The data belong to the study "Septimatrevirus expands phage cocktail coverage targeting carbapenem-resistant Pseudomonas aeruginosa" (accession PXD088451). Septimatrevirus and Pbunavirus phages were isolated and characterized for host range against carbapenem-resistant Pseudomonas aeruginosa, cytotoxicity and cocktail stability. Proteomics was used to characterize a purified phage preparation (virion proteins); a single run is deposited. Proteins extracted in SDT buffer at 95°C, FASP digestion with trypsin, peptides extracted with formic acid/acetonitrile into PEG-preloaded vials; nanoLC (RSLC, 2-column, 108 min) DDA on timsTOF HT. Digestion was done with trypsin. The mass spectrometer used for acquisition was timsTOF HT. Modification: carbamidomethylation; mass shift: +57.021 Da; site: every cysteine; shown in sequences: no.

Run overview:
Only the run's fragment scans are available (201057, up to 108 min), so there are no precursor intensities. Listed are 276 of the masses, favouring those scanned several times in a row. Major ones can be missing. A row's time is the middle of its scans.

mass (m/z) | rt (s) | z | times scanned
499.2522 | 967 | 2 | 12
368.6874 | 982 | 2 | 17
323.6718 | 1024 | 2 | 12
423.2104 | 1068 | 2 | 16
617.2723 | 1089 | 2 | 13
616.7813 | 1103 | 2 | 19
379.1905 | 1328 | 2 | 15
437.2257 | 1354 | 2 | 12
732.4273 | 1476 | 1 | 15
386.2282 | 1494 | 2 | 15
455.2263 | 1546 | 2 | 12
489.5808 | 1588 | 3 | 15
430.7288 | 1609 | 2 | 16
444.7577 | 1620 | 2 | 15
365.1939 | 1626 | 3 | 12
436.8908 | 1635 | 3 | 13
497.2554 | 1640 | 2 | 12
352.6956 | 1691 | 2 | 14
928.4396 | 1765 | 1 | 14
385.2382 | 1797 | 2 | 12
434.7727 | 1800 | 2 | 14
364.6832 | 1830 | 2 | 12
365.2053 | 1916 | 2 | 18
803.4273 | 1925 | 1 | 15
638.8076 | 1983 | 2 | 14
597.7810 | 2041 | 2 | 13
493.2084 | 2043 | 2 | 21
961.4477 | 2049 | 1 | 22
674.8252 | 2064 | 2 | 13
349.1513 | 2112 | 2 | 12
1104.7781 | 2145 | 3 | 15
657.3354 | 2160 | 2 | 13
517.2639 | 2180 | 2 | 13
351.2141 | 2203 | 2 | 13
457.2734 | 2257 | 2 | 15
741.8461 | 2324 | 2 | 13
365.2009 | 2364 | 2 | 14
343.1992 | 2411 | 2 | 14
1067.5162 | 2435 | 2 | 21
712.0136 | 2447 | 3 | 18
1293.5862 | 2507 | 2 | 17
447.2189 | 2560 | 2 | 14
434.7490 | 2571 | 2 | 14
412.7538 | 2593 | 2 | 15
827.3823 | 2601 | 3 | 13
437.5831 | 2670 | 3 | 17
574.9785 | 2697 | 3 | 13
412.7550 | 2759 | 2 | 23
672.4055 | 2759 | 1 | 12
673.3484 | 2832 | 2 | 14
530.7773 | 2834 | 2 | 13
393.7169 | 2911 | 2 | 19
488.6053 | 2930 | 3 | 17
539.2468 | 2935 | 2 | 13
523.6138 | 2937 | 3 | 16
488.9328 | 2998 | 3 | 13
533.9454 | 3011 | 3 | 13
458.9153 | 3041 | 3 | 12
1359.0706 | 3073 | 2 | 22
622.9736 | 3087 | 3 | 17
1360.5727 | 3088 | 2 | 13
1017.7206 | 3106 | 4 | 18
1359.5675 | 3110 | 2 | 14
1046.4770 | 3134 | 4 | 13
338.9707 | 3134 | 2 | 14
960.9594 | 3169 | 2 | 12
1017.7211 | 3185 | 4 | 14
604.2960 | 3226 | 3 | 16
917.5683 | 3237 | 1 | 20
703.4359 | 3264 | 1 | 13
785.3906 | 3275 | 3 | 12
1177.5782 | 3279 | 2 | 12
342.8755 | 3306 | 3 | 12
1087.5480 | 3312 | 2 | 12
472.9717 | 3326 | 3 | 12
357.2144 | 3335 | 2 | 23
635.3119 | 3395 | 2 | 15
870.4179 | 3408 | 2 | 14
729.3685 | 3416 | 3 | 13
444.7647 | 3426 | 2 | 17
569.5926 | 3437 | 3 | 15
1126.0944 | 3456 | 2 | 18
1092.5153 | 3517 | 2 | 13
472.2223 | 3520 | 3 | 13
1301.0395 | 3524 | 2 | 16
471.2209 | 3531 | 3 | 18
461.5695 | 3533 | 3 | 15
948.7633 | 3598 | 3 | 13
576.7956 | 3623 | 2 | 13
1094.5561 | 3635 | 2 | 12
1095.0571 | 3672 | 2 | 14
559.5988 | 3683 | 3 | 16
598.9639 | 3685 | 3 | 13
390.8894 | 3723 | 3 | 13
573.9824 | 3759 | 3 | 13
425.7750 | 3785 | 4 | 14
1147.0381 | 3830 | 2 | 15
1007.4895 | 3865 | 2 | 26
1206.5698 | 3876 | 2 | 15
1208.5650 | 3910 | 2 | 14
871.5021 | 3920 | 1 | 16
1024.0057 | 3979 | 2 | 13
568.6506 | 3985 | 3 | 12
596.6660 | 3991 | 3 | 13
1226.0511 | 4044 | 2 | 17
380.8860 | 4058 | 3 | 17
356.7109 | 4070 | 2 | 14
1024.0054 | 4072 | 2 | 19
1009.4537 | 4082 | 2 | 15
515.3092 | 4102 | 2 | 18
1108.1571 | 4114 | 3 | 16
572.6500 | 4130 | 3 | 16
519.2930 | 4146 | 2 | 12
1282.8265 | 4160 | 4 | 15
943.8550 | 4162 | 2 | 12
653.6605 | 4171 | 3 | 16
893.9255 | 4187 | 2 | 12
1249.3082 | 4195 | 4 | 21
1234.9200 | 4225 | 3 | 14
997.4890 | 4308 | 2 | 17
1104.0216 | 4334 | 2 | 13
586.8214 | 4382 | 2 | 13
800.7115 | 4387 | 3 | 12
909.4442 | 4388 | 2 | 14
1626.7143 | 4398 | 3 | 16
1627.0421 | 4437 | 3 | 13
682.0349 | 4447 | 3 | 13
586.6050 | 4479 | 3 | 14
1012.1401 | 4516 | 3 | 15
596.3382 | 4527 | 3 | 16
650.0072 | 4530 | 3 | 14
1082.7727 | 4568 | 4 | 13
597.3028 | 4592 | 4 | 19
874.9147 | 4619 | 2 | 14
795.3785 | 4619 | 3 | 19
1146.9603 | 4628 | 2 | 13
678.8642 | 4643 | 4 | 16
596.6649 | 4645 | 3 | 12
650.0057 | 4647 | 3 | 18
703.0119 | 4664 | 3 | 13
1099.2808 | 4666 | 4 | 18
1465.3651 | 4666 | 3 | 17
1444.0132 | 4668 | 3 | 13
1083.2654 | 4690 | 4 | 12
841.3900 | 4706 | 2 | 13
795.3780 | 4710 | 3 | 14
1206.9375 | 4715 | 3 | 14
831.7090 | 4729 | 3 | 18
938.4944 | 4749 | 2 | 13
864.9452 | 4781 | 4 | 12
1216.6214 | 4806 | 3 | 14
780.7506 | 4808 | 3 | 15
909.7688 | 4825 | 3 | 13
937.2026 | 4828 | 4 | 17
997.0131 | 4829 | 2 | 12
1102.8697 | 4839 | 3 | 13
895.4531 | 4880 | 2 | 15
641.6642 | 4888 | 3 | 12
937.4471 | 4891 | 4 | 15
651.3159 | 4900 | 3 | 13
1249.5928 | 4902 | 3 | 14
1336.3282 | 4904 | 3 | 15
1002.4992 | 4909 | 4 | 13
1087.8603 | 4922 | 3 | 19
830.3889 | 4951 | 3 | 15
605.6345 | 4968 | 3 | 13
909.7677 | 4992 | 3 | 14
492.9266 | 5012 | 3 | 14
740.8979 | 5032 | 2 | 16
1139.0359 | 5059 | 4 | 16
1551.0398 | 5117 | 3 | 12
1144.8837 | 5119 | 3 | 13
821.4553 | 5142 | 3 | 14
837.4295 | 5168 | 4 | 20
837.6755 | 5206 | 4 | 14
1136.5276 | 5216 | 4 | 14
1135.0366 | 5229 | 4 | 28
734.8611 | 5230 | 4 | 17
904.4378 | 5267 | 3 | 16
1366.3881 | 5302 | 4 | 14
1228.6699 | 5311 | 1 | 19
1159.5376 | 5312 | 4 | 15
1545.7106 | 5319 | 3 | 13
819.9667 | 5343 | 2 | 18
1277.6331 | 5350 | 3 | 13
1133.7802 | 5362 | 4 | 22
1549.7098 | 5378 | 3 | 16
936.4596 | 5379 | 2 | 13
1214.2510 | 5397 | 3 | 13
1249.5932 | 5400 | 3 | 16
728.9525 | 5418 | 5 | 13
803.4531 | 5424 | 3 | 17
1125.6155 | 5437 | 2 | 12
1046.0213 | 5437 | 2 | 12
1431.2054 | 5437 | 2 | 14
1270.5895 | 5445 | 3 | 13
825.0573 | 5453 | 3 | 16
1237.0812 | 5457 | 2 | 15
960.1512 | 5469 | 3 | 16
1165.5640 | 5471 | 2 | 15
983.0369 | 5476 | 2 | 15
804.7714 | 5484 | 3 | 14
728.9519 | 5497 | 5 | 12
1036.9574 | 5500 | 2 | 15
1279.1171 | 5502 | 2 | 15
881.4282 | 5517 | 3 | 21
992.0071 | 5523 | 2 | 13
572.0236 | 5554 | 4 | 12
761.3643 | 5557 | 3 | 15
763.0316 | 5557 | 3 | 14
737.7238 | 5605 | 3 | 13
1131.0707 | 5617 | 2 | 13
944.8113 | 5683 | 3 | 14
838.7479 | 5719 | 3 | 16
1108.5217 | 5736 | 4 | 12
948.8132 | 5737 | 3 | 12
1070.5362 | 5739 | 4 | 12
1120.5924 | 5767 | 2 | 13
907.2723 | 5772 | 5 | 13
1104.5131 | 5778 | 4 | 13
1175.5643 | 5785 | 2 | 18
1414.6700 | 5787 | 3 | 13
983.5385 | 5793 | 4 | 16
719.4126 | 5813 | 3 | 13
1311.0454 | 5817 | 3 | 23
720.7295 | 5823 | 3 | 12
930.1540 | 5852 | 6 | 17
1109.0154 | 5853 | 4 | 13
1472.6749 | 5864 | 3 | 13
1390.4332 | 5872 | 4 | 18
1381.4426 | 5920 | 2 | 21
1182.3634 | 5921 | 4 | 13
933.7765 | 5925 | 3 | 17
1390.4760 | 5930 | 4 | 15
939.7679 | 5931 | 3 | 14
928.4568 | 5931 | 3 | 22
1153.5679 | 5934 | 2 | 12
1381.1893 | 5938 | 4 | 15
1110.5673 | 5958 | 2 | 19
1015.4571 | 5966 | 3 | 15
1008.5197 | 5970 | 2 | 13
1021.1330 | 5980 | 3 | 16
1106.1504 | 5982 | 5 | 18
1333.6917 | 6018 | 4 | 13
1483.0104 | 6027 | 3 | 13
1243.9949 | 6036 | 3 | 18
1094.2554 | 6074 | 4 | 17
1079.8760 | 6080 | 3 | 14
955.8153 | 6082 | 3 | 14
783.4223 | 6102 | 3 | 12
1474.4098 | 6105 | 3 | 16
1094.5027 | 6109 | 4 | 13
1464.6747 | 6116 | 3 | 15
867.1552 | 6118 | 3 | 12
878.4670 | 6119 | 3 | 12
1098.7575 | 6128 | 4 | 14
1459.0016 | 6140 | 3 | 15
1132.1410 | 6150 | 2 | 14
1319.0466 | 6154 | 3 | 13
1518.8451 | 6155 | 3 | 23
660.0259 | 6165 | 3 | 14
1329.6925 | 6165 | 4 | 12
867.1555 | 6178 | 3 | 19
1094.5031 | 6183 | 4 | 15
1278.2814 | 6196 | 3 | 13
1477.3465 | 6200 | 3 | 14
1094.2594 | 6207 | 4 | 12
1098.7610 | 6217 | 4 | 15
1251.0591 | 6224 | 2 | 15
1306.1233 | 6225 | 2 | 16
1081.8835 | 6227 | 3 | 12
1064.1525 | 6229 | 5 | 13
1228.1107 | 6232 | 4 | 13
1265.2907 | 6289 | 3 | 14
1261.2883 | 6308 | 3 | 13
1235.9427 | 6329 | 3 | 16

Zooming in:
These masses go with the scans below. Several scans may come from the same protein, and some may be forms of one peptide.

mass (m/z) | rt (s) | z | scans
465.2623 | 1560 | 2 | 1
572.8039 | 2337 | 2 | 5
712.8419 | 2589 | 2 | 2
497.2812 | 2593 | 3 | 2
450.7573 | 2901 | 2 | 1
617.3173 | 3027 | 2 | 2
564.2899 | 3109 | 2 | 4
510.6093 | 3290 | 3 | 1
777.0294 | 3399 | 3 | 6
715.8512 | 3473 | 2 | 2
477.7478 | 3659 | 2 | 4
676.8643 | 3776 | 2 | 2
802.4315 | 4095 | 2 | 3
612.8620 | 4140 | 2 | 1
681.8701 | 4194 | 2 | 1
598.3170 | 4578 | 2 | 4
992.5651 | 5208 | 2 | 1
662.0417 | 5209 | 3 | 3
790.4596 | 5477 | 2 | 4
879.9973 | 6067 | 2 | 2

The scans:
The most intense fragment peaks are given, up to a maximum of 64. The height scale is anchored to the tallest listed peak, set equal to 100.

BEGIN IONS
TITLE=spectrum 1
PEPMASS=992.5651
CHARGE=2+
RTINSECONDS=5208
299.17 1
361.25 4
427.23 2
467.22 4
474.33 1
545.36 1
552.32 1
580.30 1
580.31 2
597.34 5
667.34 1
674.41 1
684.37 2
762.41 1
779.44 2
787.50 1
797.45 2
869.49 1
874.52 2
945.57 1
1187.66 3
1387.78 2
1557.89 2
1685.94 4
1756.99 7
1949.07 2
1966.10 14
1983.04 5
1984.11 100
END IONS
Leading candidate: QVAQGLSINQASLEAILTK
Confidence in the match: confident, 99%
Assignments:
b3	299.17
y3	361.25
b4	427.23
b5-NH3	467.22
y4	474.33
y5	545.36
b6-NH3	580.31
b6	597.34
b7-NH3	667.34
y6	674.41
b7	684.37
y15^2	779.44
y7	787.50
b8	797.45
y8	874.52
y9	945.57
y11	1187.66
y13	1387.78
y15	1557.89
y16	1685.94
y17	1756.99
p	1984.11

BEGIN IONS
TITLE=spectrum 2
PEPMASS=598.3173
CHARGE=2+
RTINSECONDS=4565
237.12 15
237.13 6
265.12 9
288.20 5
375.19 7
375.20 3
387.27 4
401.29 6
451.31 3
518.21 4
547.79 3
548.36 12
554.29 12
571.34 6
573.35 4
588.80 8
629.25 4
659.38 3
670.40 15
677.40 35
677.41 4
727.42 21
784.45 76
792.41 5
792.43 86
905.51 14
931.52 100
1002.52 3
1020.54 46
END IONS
Leading candidate: TYFGGPWLVR
Confidence in the match: confident, 99%
Assignments:
a2	237.12
b2	265.12
y3	387.27
y9^2	547.79
y4	573.35
y5	670.40
y6	727.42
y7	784.45
y8	931.52
Probably co-isolated: SSDLDEFILR (2+), giving y2 288.20, y3 401.29, b5 518.21, y5 677.40, y6 792.43, y7 905.51, y8 1020.54

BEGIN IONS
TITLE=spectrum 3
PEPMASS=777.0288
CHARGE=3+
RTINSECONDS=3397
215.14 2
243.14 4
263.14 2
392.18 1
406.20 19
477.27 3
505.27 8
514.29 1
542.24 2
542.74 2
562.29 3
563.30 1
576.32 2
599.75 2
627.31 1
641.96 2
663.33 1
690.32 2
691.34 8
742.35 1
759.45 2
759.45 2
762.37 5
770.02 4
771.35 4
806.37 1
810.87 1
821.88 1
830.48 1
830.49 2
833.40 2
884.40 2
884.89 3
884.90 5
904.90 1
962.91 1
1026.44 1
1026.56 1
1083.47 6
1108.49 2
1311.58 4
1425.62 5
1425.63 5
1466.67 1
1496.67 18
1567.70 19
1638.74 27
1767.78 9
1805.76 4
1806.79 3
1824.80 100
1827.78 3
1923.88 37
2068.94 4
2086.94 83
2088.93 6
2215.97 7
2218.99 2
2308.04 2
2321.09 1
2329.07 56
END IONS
Leading candidate: LEYVGEAAANLDGGYDDDKTGR
Confidence in the match: confident, 99%
Assignments:
a2	215.14
b2	243.14
b3	406.20
a4	477.27
b4	505.27
y10^2	542.24
y10^2 iso1	542.74
b5	562.29
y5	576.32
y11^2	599.75
y19^3	641.96
b6	691.34
b7	762.37
p-NH3^3	771.35
y7	806.37
y16-H2O^2	810.87
b8	833.40
y17^2	884.40
y10	1083.47
y21^2	1108.49
y12	1311.58
y13	1425.62
y14	1496.67
y15	1567.70
b16	1638.74
y17	1767.78
y18-H2O	1806.79
y18	1824.80
y19	1923.88
y20-H2O	2068.94
y20	2086.94
y21	2215.97
p	2329.07

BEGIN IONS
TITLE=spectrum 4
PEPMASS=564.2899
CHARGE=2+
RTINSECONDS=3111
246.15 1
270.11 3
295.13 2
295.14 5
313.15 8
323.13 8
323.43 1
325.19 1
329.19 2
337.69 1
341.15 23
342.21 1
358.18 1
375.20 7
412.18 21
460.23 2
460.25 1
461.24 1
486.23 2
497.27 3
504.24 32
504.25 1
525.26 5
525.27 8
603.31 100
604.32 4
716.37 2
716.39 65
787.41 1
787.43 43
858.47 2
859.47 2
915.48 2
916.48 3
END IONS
Leading candidate: [Gln->pyro-Glu]-QASAAIVEEAR
Confidence in the match: confident, 99%
Assignments:
y2	246.15
b3	270.11
a4	313.15
b4-H2O	323.13
b4	341.15
y3-NH3	358.18
y3	375.20
b5	412.18
y4-H2O	486.23
a6	497.27
y4	504.24
b6	525.26
y5	603.31
y6	716.39
y7	787.43
y8	858.47

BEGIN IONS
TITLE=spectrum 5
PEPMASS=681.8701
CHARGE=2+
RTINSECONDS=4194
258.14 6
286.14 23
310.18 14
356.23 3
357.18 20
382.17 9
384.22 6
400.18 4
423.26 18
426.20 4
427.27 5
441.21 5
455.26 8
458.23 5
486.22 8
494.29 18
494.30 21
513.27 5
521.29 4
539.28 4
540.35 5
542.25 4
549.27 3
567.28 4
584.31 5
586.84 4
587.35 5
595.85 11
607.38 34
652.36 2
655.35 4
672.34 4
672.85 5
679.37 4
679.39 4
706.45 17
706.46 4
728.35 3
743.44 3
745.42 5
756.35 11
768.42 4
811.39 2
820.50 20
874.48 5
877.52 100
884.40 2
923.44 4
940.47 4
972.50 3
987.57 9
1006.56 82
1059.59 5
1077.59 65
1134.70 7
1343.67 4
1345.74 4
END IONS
Leading candidate: DGLAEGNVLAIYK
Confidence in the match: confident, 99%
Assignments:
a3	258.14
b3	286.14
y2	310.18
b4	357.18
internal GNVL	384.22
internal EGNV	400.18
y3	423.26
a5	458.23
b5	486.22
y4	494.29
y11-H2O^2	586.84
y11-H2O^2 iso1	587.35
y11^2	595.85
y5	607.38
p-H2O^2	672.85
y6	706.45
b8	756.35
y7	820.50
y8	877.52
b10-NH3	923.44
b10	940.47
y9	1006.56
y10-H2O	1059.59
y10	1077.59

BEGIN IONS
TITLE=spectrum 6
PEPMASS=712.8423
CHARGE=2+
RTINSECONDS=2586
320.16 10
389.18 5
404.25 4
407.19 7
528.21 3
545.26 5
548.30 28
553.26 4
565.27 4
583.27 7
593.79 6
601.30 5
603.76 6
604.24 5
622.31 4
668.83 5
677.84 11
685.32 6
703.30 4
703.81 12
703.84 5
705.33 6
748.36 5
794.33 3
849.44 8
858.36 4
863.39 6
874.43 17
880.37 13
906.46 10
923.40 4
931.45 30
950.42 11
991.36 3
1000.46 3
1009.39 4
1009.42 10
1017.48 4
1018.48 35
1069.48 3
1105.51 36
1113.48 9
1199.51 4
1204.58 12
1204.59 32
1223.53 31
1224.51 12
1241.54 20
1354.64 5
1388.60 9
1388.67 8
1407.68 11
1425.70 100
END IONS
Leading candidate: GYVSSGYYGSGVTK
Confidence in the match: confident, 99%
Assignments:
b3	320.16
b4-H2O	389.18
y4	404.25
b4	407.19
y6	548.30
y11^2	553.26
y12-H2O^2	593.79
p-H2O^2	703.84
y8	874.43
y9	931.45
y10	1018.48
y11	1105.51
y12	1204.58

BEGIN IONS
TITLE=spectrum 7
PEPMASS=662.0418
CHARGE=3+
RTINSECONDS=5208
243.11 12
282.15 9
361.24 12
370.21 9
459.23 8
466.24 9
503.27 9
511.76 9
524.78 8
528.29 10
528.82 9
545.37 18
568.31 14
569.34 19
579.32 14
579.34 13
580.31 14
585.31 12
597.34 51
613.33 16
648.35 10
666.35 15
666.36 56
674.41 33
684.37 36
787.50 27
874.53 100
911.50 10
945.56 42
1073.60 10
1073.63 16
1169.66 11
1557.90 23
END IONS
The same neutral mass as scan 1, at another charge and at about the same time. Shared peaks include scan 1's b7, y3, y5, y6, y7, y8, y9 and y15.
Leading candidate: QVAQGLSINQASLEAILTK
Confidence in the match: confident, 99%
Assignments:
b3-NH3	282.15
y3	361.24
b5-H2O	466.24
y5	545.37
b6-H2O	579.32
b6-NH3	580.31
b6	597.34
b7-H2O	666.36
y6	674.41
b7	684.37
y7	787.50
y8	874.53
b9	911.50
y9	945.56
y10	1073.63
y11-H2O	1169.66
y15	1557.90

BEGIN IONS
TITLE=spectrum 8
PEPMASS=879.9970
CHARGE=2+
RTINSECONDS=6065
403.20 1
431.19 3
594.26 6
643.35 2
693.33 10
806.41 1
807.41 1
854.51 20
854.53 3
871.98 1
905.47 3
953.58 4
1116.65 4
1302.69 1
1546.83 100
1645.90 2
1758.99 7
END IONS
Leading candidate: LVPFGEYVPLQDLLR
Confidence in the match: probable, 90%
Assignments:
internal PFGE	431.19
internal PFGEY	594.26
b6	643.35
internal PFGEYV	693.33
b7	806.41
y7	854.51
b8	905.47
y8	953.58
y9	1116.65
y11	1302.69
y13	1546.83
y14	1645.90
p	1758.99

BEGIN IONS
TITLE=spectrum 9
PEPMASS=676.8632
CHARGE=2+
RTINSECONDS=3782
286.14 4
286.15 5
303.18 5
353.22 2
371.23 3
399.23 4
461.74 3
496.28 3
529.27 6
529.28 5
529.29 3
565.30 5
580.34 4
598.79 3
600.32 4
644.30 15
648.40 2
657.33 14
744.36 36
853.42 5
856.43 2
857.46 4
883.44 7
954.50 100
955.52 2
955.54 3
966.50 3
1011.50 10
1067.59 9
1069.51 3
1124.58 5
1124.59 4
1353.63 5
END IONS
Leading candidate: GLDLPISGAPEQR
Confidence in the match: confident, 99%
Assignments:
b3	286.14
y2-NH3	286.15
y2	303.18
a4	371.23
b4	399.23
b5	496.28
y4	529.27
y5	600.32
y6	657.33
y7	744.36
y8	857.46
y9	954.50
y10	1067.59

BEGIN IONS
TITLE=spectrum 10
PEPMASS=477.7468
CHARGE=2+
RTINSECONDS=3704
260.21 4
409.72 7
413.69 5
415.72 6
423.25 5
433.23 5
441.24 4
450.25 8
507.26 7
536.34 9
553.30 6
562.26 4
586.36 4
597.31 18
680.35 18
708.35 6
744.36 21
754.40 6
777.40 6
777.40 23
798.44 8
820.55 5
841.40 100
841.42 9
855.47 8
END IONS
Leading candidate: LPM[Oxidation]FFQR
Confidence in the match: confident, 98%
Assignments:
y3	450.25
y4	597.31
y5-CH4SO	680.35
y5	744.36
y6-CH4SO	777.40
y6	841.40

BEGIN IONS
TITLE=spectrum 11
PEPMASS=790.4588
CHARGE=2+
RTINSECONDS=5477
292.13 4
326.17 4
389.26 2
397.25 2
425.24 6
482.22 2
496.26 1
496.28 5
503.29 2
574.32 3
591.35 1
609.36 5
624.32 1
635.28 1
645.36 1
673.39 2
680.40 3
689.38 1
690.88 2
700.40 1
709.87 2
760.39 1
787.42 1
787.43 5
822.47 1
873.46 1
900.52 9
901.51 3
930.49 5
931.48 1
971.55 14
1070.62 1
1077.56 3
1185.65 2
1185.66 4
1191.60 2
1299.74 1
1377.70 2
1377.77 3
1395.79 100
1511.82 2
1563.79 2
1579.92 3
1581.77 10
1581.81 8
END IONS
Leading candidate: AIPIDVALNVADQLK
Confidence in the match: confident, 99%
Assignments:
internal PID	326.17
internal PIDV	425.24
internal PIDVA	496.28
y4	503.29
y5	574.32
b6-H2O	591.35
b6	609.36
y6	673.39
b7	680.40
y7	787.43
y8	900.52
y9	971.55
y10	1070.62
y11	1185.65
y13-H2O	1377.77
y13	1395.79

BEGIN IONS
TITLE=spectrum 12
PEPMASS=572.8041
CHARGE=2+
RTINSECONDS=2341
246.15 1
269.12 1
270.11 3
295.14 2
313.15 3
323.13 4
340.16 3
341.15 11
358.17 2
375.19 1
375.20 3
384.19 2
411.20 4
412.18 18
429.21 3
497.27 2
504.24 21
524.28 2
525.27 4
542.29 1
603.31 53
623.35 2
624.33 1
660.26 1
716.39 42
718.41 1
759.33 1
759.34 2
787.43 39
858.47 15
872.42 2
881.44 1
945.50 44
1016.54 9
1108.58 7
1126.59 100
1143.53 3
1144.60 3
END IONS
Relative to scan 4, the neutral mass is about 17.03 Da heavier. Shared peaks include scan 4's y2, y3, y4, y5, y6, y7 and y8. Shifted by that mass: scan 4's b4 to 358.17, b5 to 429.21, b6 to 542.29.
Leading candidate: QASAAIVEEAR
Confidence in the match: confident, 99%
Assignments:
y2	246.15
b3-H2O	269.12
b3-NH3	270.11
b4-H2O	340.16
b4-NH3	341.15
b4	358.17
y3	375.20
b5-H2O	411.20
b5-NH3	412.18
b5	429.21
y4	504.24
b6-H2O	524.28
b6-NH3	525.27
b6	542.29
y5	603.31
b7-H2O	623.35
b7-NH3	624.33
y6	716.39
y7	787.43
y8	858.47
b9-H2O	881.44
y9	945.50
y10	1016.54
p	1144.60

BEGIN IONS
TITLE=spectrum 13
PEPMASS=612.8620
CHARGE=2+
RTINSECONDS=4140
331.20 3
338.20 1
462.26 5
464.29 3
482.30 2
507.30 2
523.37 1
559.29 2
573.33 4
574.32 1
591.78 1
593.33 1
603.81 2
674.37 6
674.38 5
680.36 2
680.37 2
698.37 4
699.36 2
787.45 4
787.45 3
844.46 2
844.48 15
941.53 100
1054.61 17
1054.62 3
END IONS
Leading candidate: AVLPGITLESPK
Confidence in the match: confident, 99%
Assignments:
y3	331.20
y9-H2O^2	462.26
internal PGITL	482.30
y5	573.33
y6	674.38
y7	787.45
y8	844.48
y9	941.53
y10	1054.61

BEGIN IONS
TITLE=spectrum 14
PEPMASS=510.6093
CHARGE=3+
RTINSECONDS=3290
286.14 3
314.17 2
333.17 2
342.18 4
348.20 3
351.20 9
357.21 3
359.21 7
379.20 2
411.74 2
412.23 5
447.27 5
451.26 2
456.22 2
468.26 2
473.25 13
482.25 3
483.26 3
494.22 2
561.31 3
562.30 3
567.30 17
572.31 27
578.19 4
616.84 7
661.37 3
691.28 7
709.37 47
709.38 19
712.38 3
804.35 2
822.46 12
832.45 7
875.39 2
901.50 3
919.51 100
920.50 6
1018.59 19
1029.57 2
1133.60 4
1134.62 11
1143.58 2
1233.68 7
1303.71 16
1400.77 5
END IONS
Leading candidate: EPAVDVPIHVNPSR
Confidence in the match: confident, 99%
Assignments:
internal AVD	286.14
internal VDV	314.17
y3-NH3	342.18
internal PIH	348.20
y3	359.21
b4-H2O	379.20
y7^2	411.74
internal VPIH	447.27
y8-H2O^2	451.26
y4-NH3	456.22
y4	473.25
b5-H2O	494.22
internal PIHVN	561.31
y10^2	567.30
y5	572.31
y11^2	616.84
y6	709.37
y7	822.46
y8-H2O	901.50
y8	919.51
y9	1018.59
y10	1133.60
y12	1303.71
y13	1400.77

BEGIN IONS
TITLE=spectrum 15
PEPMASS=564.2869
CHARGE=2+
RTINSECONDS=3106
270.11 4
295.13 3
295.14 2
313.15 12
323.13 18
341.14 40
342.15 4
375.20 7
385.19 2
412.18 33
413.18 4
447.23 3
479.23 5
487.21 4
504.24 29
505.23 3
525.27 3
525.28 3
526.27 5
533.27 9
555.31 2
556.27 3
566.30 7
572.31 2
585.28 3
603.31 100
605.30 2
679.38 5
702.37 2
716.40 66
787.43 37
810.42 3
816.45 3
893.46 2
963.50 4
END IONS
The same precursor as scan 4 and at about the same time. The peaks in common include scan 4's b4, b5, b6, y3, y4, y5, y6 and y7.
Leading candidate: [Gln->pyro-Glu]-QASAAIVEEAR
Confidence in the match: confident, 99%
Assignments:
b3	270.11
a4	313.15
b4-H2O	323.13
b4	341.14
y3	375.20
b5	412.18
y4-NH3	487.21
y4	504.24
b6	525.27
y5	603.31
y6	716.40
y7	787.43

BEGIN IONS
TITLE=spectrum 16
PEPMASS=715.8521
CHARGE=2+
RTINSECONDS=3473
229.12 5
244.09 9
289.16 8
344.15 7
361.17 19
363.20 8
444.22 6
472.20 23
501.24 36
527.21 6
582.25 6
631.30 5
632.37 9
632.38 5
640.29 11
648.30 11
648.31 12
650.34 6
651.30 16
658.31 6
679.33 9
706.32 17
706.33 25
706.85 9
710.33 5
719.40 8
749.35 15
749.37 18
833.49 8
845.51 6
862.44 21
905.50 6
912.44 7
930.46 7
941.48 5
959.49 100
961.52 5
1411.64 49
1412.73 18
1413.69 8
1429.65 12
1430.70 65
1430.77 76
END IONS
Leading candidate: LDDQPLTFPDNR
Confidence in the match: confident, 99%
Assignments:
b2	229.12
y2	289.16
b3	344.15
b4	472.20
y4	501.24
y5	648.31
p-H2O^2	706.85
y6	749.35
y7	862.44
b8-H2O	912.44
b8	930.46
y8-H2O	941.48
y8	959.49
p	1430.70

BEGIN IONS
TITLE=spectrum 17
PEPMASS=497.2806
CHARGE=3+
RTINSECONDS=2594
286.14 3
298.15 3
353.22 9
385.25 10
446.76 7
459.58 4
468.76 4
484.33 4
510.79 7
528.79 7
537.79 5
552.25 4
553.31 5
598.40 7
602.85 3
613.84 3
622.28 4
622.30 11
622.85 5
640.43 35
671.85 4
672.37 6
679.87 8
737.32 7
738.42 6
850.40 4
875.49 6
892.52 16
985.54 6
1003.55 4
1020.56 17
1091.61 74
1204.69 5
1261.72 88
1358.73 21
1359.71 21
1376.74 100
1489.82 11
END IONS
Leading candidate: LDGLAQHDVRPLR
Confidence in the match: confident, 99%
Assignments:
b3	286.14
y3	385.25
y7^2	446.76
y12^3	459.58
y8^2	510.79
y9-NH3^2	537.79
y10^2	602.85
y11-NH3^2	622.85
y5	640.43
y12-H2O^2	679.87
y6-NH3	738.42
b8	850.40
y7-NH3	875.49
y7	892.52
y8-NH3	1003.55
y8	1020.56
y9	1091.61
y10	1204.69
y11	1261.72
y12-H2O	1358.73
y12-NH3	1359.71
y12	1376.74
p	1489.82

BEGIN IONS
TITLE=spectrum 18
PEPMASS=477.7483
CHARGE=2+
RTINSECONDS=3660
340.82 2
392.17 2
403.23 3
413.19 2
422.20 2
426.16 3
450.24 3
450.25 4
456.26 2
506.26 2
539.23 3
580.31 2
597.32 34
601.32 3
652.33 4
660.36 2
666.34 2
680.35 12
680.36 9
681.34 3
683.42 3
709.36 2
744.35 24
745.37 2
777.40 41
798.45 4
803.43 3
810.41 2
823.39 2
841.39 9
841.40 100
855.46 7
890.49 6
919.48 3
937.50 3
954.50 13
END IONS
Same precursor as scan 10. Recurring here: scan 10's y3, y4, y5 and y6.
Leading candidate: LPM[Oxidation]FFQR
Confidence in the match: probable, 95%
Assignments:
internal PM[Oxidation]F	392.17
y3	450.24
internal PM[Oxidation]FF	539.23
y4	597.32
y5-CH4SO	680.35
y5	744.35
y6-CH4SO	777.40
y6	841.40

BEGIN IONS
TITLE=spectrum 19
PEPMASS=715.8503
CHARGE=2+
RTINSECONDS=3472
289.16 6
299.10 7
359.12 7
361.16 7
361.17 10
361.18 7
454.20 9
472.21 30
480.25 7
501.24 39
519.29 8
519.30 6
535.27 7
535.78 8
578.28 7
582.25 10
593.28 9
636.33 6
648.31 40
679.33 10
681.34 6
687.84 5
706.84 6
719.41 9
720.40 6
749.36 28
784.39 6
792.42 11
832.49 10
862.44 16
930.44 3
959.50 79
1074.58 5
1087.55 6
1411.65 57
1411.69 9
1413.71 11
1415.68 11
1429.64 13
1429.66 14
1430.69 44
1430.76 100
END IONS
The same precursor as scan 16 and at about the same time. The peaks in common include scan 16's b4, b8, y2, y4, y5, y6, y7 and y8.
Leading candidate: LDDQPLTFPDNR
Confidence in the match: confident, 99%
Assignments:
y2	289.16
b4-H2O	454.20
b4	472.21
y8^2	480.25
y4	501.24
y9-H2O^2	535.27
y9-NH3^2	535.78
y10-NH3^2	593.28
y5	648.31
p-H2O^2	706.84
y6	749.36
y7	862.44
b8	930.44
y8	959.50
y9	1087.55
p	1430.69

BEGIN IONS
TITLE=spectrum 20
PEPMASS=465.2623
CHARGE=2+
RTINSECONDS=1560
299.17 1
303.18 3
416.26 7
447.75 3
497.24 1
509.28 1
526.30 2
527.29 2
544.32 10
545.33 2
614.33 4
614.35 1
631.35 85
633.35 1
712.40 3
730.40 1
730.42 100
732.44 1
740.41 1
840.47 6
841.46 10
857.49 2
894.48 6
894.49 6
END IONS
Leading candidate: AQVSQIQR
Confidence in the match: confident, 99%
Assignments:
b3	299.17
y2	303.18
y3	416.26
b5-NH3	497.24
y4-NH3	527.29
y4	544.32
y5-NH3	614.33
y5	631.35
y6	730.42
y7-H2O	840.47
y7-NH3	841.46

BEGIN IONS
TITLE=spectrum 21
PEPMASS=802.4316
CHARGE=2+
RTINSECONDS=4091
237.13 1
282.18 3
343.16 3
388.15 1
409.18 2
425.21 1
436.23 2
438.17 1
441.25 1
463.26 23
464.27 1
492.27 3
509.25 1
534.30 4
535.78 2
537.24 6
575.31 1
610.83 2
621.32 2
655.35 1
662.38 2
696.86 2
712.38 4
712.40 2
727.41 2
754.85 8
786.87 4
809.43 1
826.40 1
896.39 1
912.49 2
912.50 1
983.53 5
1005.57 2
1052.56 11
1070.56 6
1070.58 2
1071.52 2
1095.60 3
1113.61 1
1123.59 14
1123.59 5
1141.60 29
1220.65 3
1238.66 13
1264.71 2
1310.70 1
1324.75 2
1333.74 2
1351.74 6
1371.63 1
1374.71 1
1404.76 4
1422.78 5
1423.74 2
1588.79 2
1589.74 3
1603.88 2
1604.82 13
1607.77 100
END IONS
Leading candidate: ILLHYSGQASAPIAY
Confidence in the match: confident, 99%
Assignments:
internal API	282.18
y4	463.26
b9^2	492.27
y5	534.30
b10^2	535.78
b12-H2O^2	610.83
y6	621.32
b6	727.41
b8	912.49
b9	983.53
b10-H2O	1052.56
b10	1070.56
a11	1113.61
b11-H2O	1123.59
b11	1141.60
b12-H2O	1220.65
b12	1238.66
b13-H2O	1333.74
b13	1351.74
b14-H2O	1404.76
b14	1422.78

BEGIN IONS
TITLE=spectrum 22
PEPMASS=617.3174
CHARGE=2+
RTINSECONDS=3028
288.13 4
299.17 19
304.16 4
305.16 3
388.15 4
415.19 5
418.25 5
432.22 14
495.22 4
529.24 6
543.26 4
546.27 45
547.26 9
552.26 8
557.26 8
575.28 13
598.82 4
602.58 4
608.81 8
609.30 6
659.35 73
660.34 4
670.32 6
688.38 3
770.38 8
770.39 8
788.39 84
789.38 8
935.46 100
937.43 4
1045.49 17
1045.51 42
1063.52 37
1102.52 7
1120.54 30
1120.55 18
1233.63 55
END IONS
Leading candidate: LGQFELNQER
Confidence in the match: confident, 99%
Assignments:
b3	299.17
y2	304.16
y3-NH3	415.19
y3	432.22
y4-NH3	529.24
y4	546.27
y9-NH3^2	552.26
b5	575.28
p-NH3^2	608.81
y5	659.35
y6-H2O	770.38
y6	788.39
y7	935.46
y8-H2O	1045.51
y8	1063.52
y9-H2O	1102.52
y9	1120.54
p	1233.63

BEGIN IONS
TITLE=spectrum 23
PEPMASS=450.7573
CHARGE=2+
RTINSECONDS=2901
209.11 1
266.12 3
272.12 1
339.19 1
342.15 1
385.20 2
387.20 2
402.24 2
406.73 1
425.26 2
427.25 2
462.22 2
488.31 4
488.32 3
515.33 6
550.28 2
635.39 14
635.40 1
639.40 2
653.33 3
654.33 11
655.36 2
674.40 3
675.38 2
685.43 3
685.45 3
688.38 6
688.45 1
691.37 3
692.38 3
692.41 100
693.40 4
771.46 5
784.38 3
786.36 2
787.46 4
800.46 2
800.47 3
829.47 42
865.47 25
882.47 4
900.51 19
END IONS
Leading candidate: AHGFSILR
Confidence in the match: possible, 60%
Assignments:
b2	209.11
b3	266.12
y4	488.32
y5	635.39
y6-H2O	674.40
y6-NH3	675.38
y6	692.41
y7	829.47
p	900.51

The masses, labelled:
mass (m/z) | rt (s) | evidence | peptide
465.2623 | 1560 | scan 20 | AQVSQIQR
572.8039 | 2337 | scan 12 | QASAAIVEEAR
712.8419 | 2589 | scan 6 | GYVSSGYYGSGVTK
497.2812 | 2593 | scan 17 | LDGLAQHDVRPLR
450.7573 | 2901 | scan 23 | AHGFSILR (uncertain)
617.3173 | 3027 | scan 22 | LGQFELNQER
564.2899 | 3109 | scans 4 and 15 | [Gln->pyro-Glu]-QASAAIVEEAR
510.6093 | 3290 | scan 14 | EPAVDVPIHVNPSR
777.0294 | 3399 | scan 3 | LEYVGEAAANLDGGYDDDKTGR
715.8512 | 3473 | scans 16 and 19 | LDDQPLTFPDNR
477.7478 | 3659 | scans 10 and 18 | LPM[Oxidation]FFQR
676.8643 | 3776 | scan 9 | GLDLPISGAPEQR
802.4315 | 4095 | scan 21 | ILLHYSGQASAPIAY
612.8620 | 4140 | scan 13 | AVLPGITLESPK
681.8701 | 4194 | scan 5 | DGLAEGNVLAIYK
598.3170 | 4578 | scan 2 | TYFGGPWLVR
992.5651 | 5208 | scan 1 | QVAQGLSINQASLEAILTK
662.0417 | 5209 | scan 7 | QVAQGLSINQASLEAILTK
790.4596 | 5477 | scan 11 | AIPIDVALNVADQLK
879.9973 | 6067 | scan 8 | LVPFGEYVPLQDLLR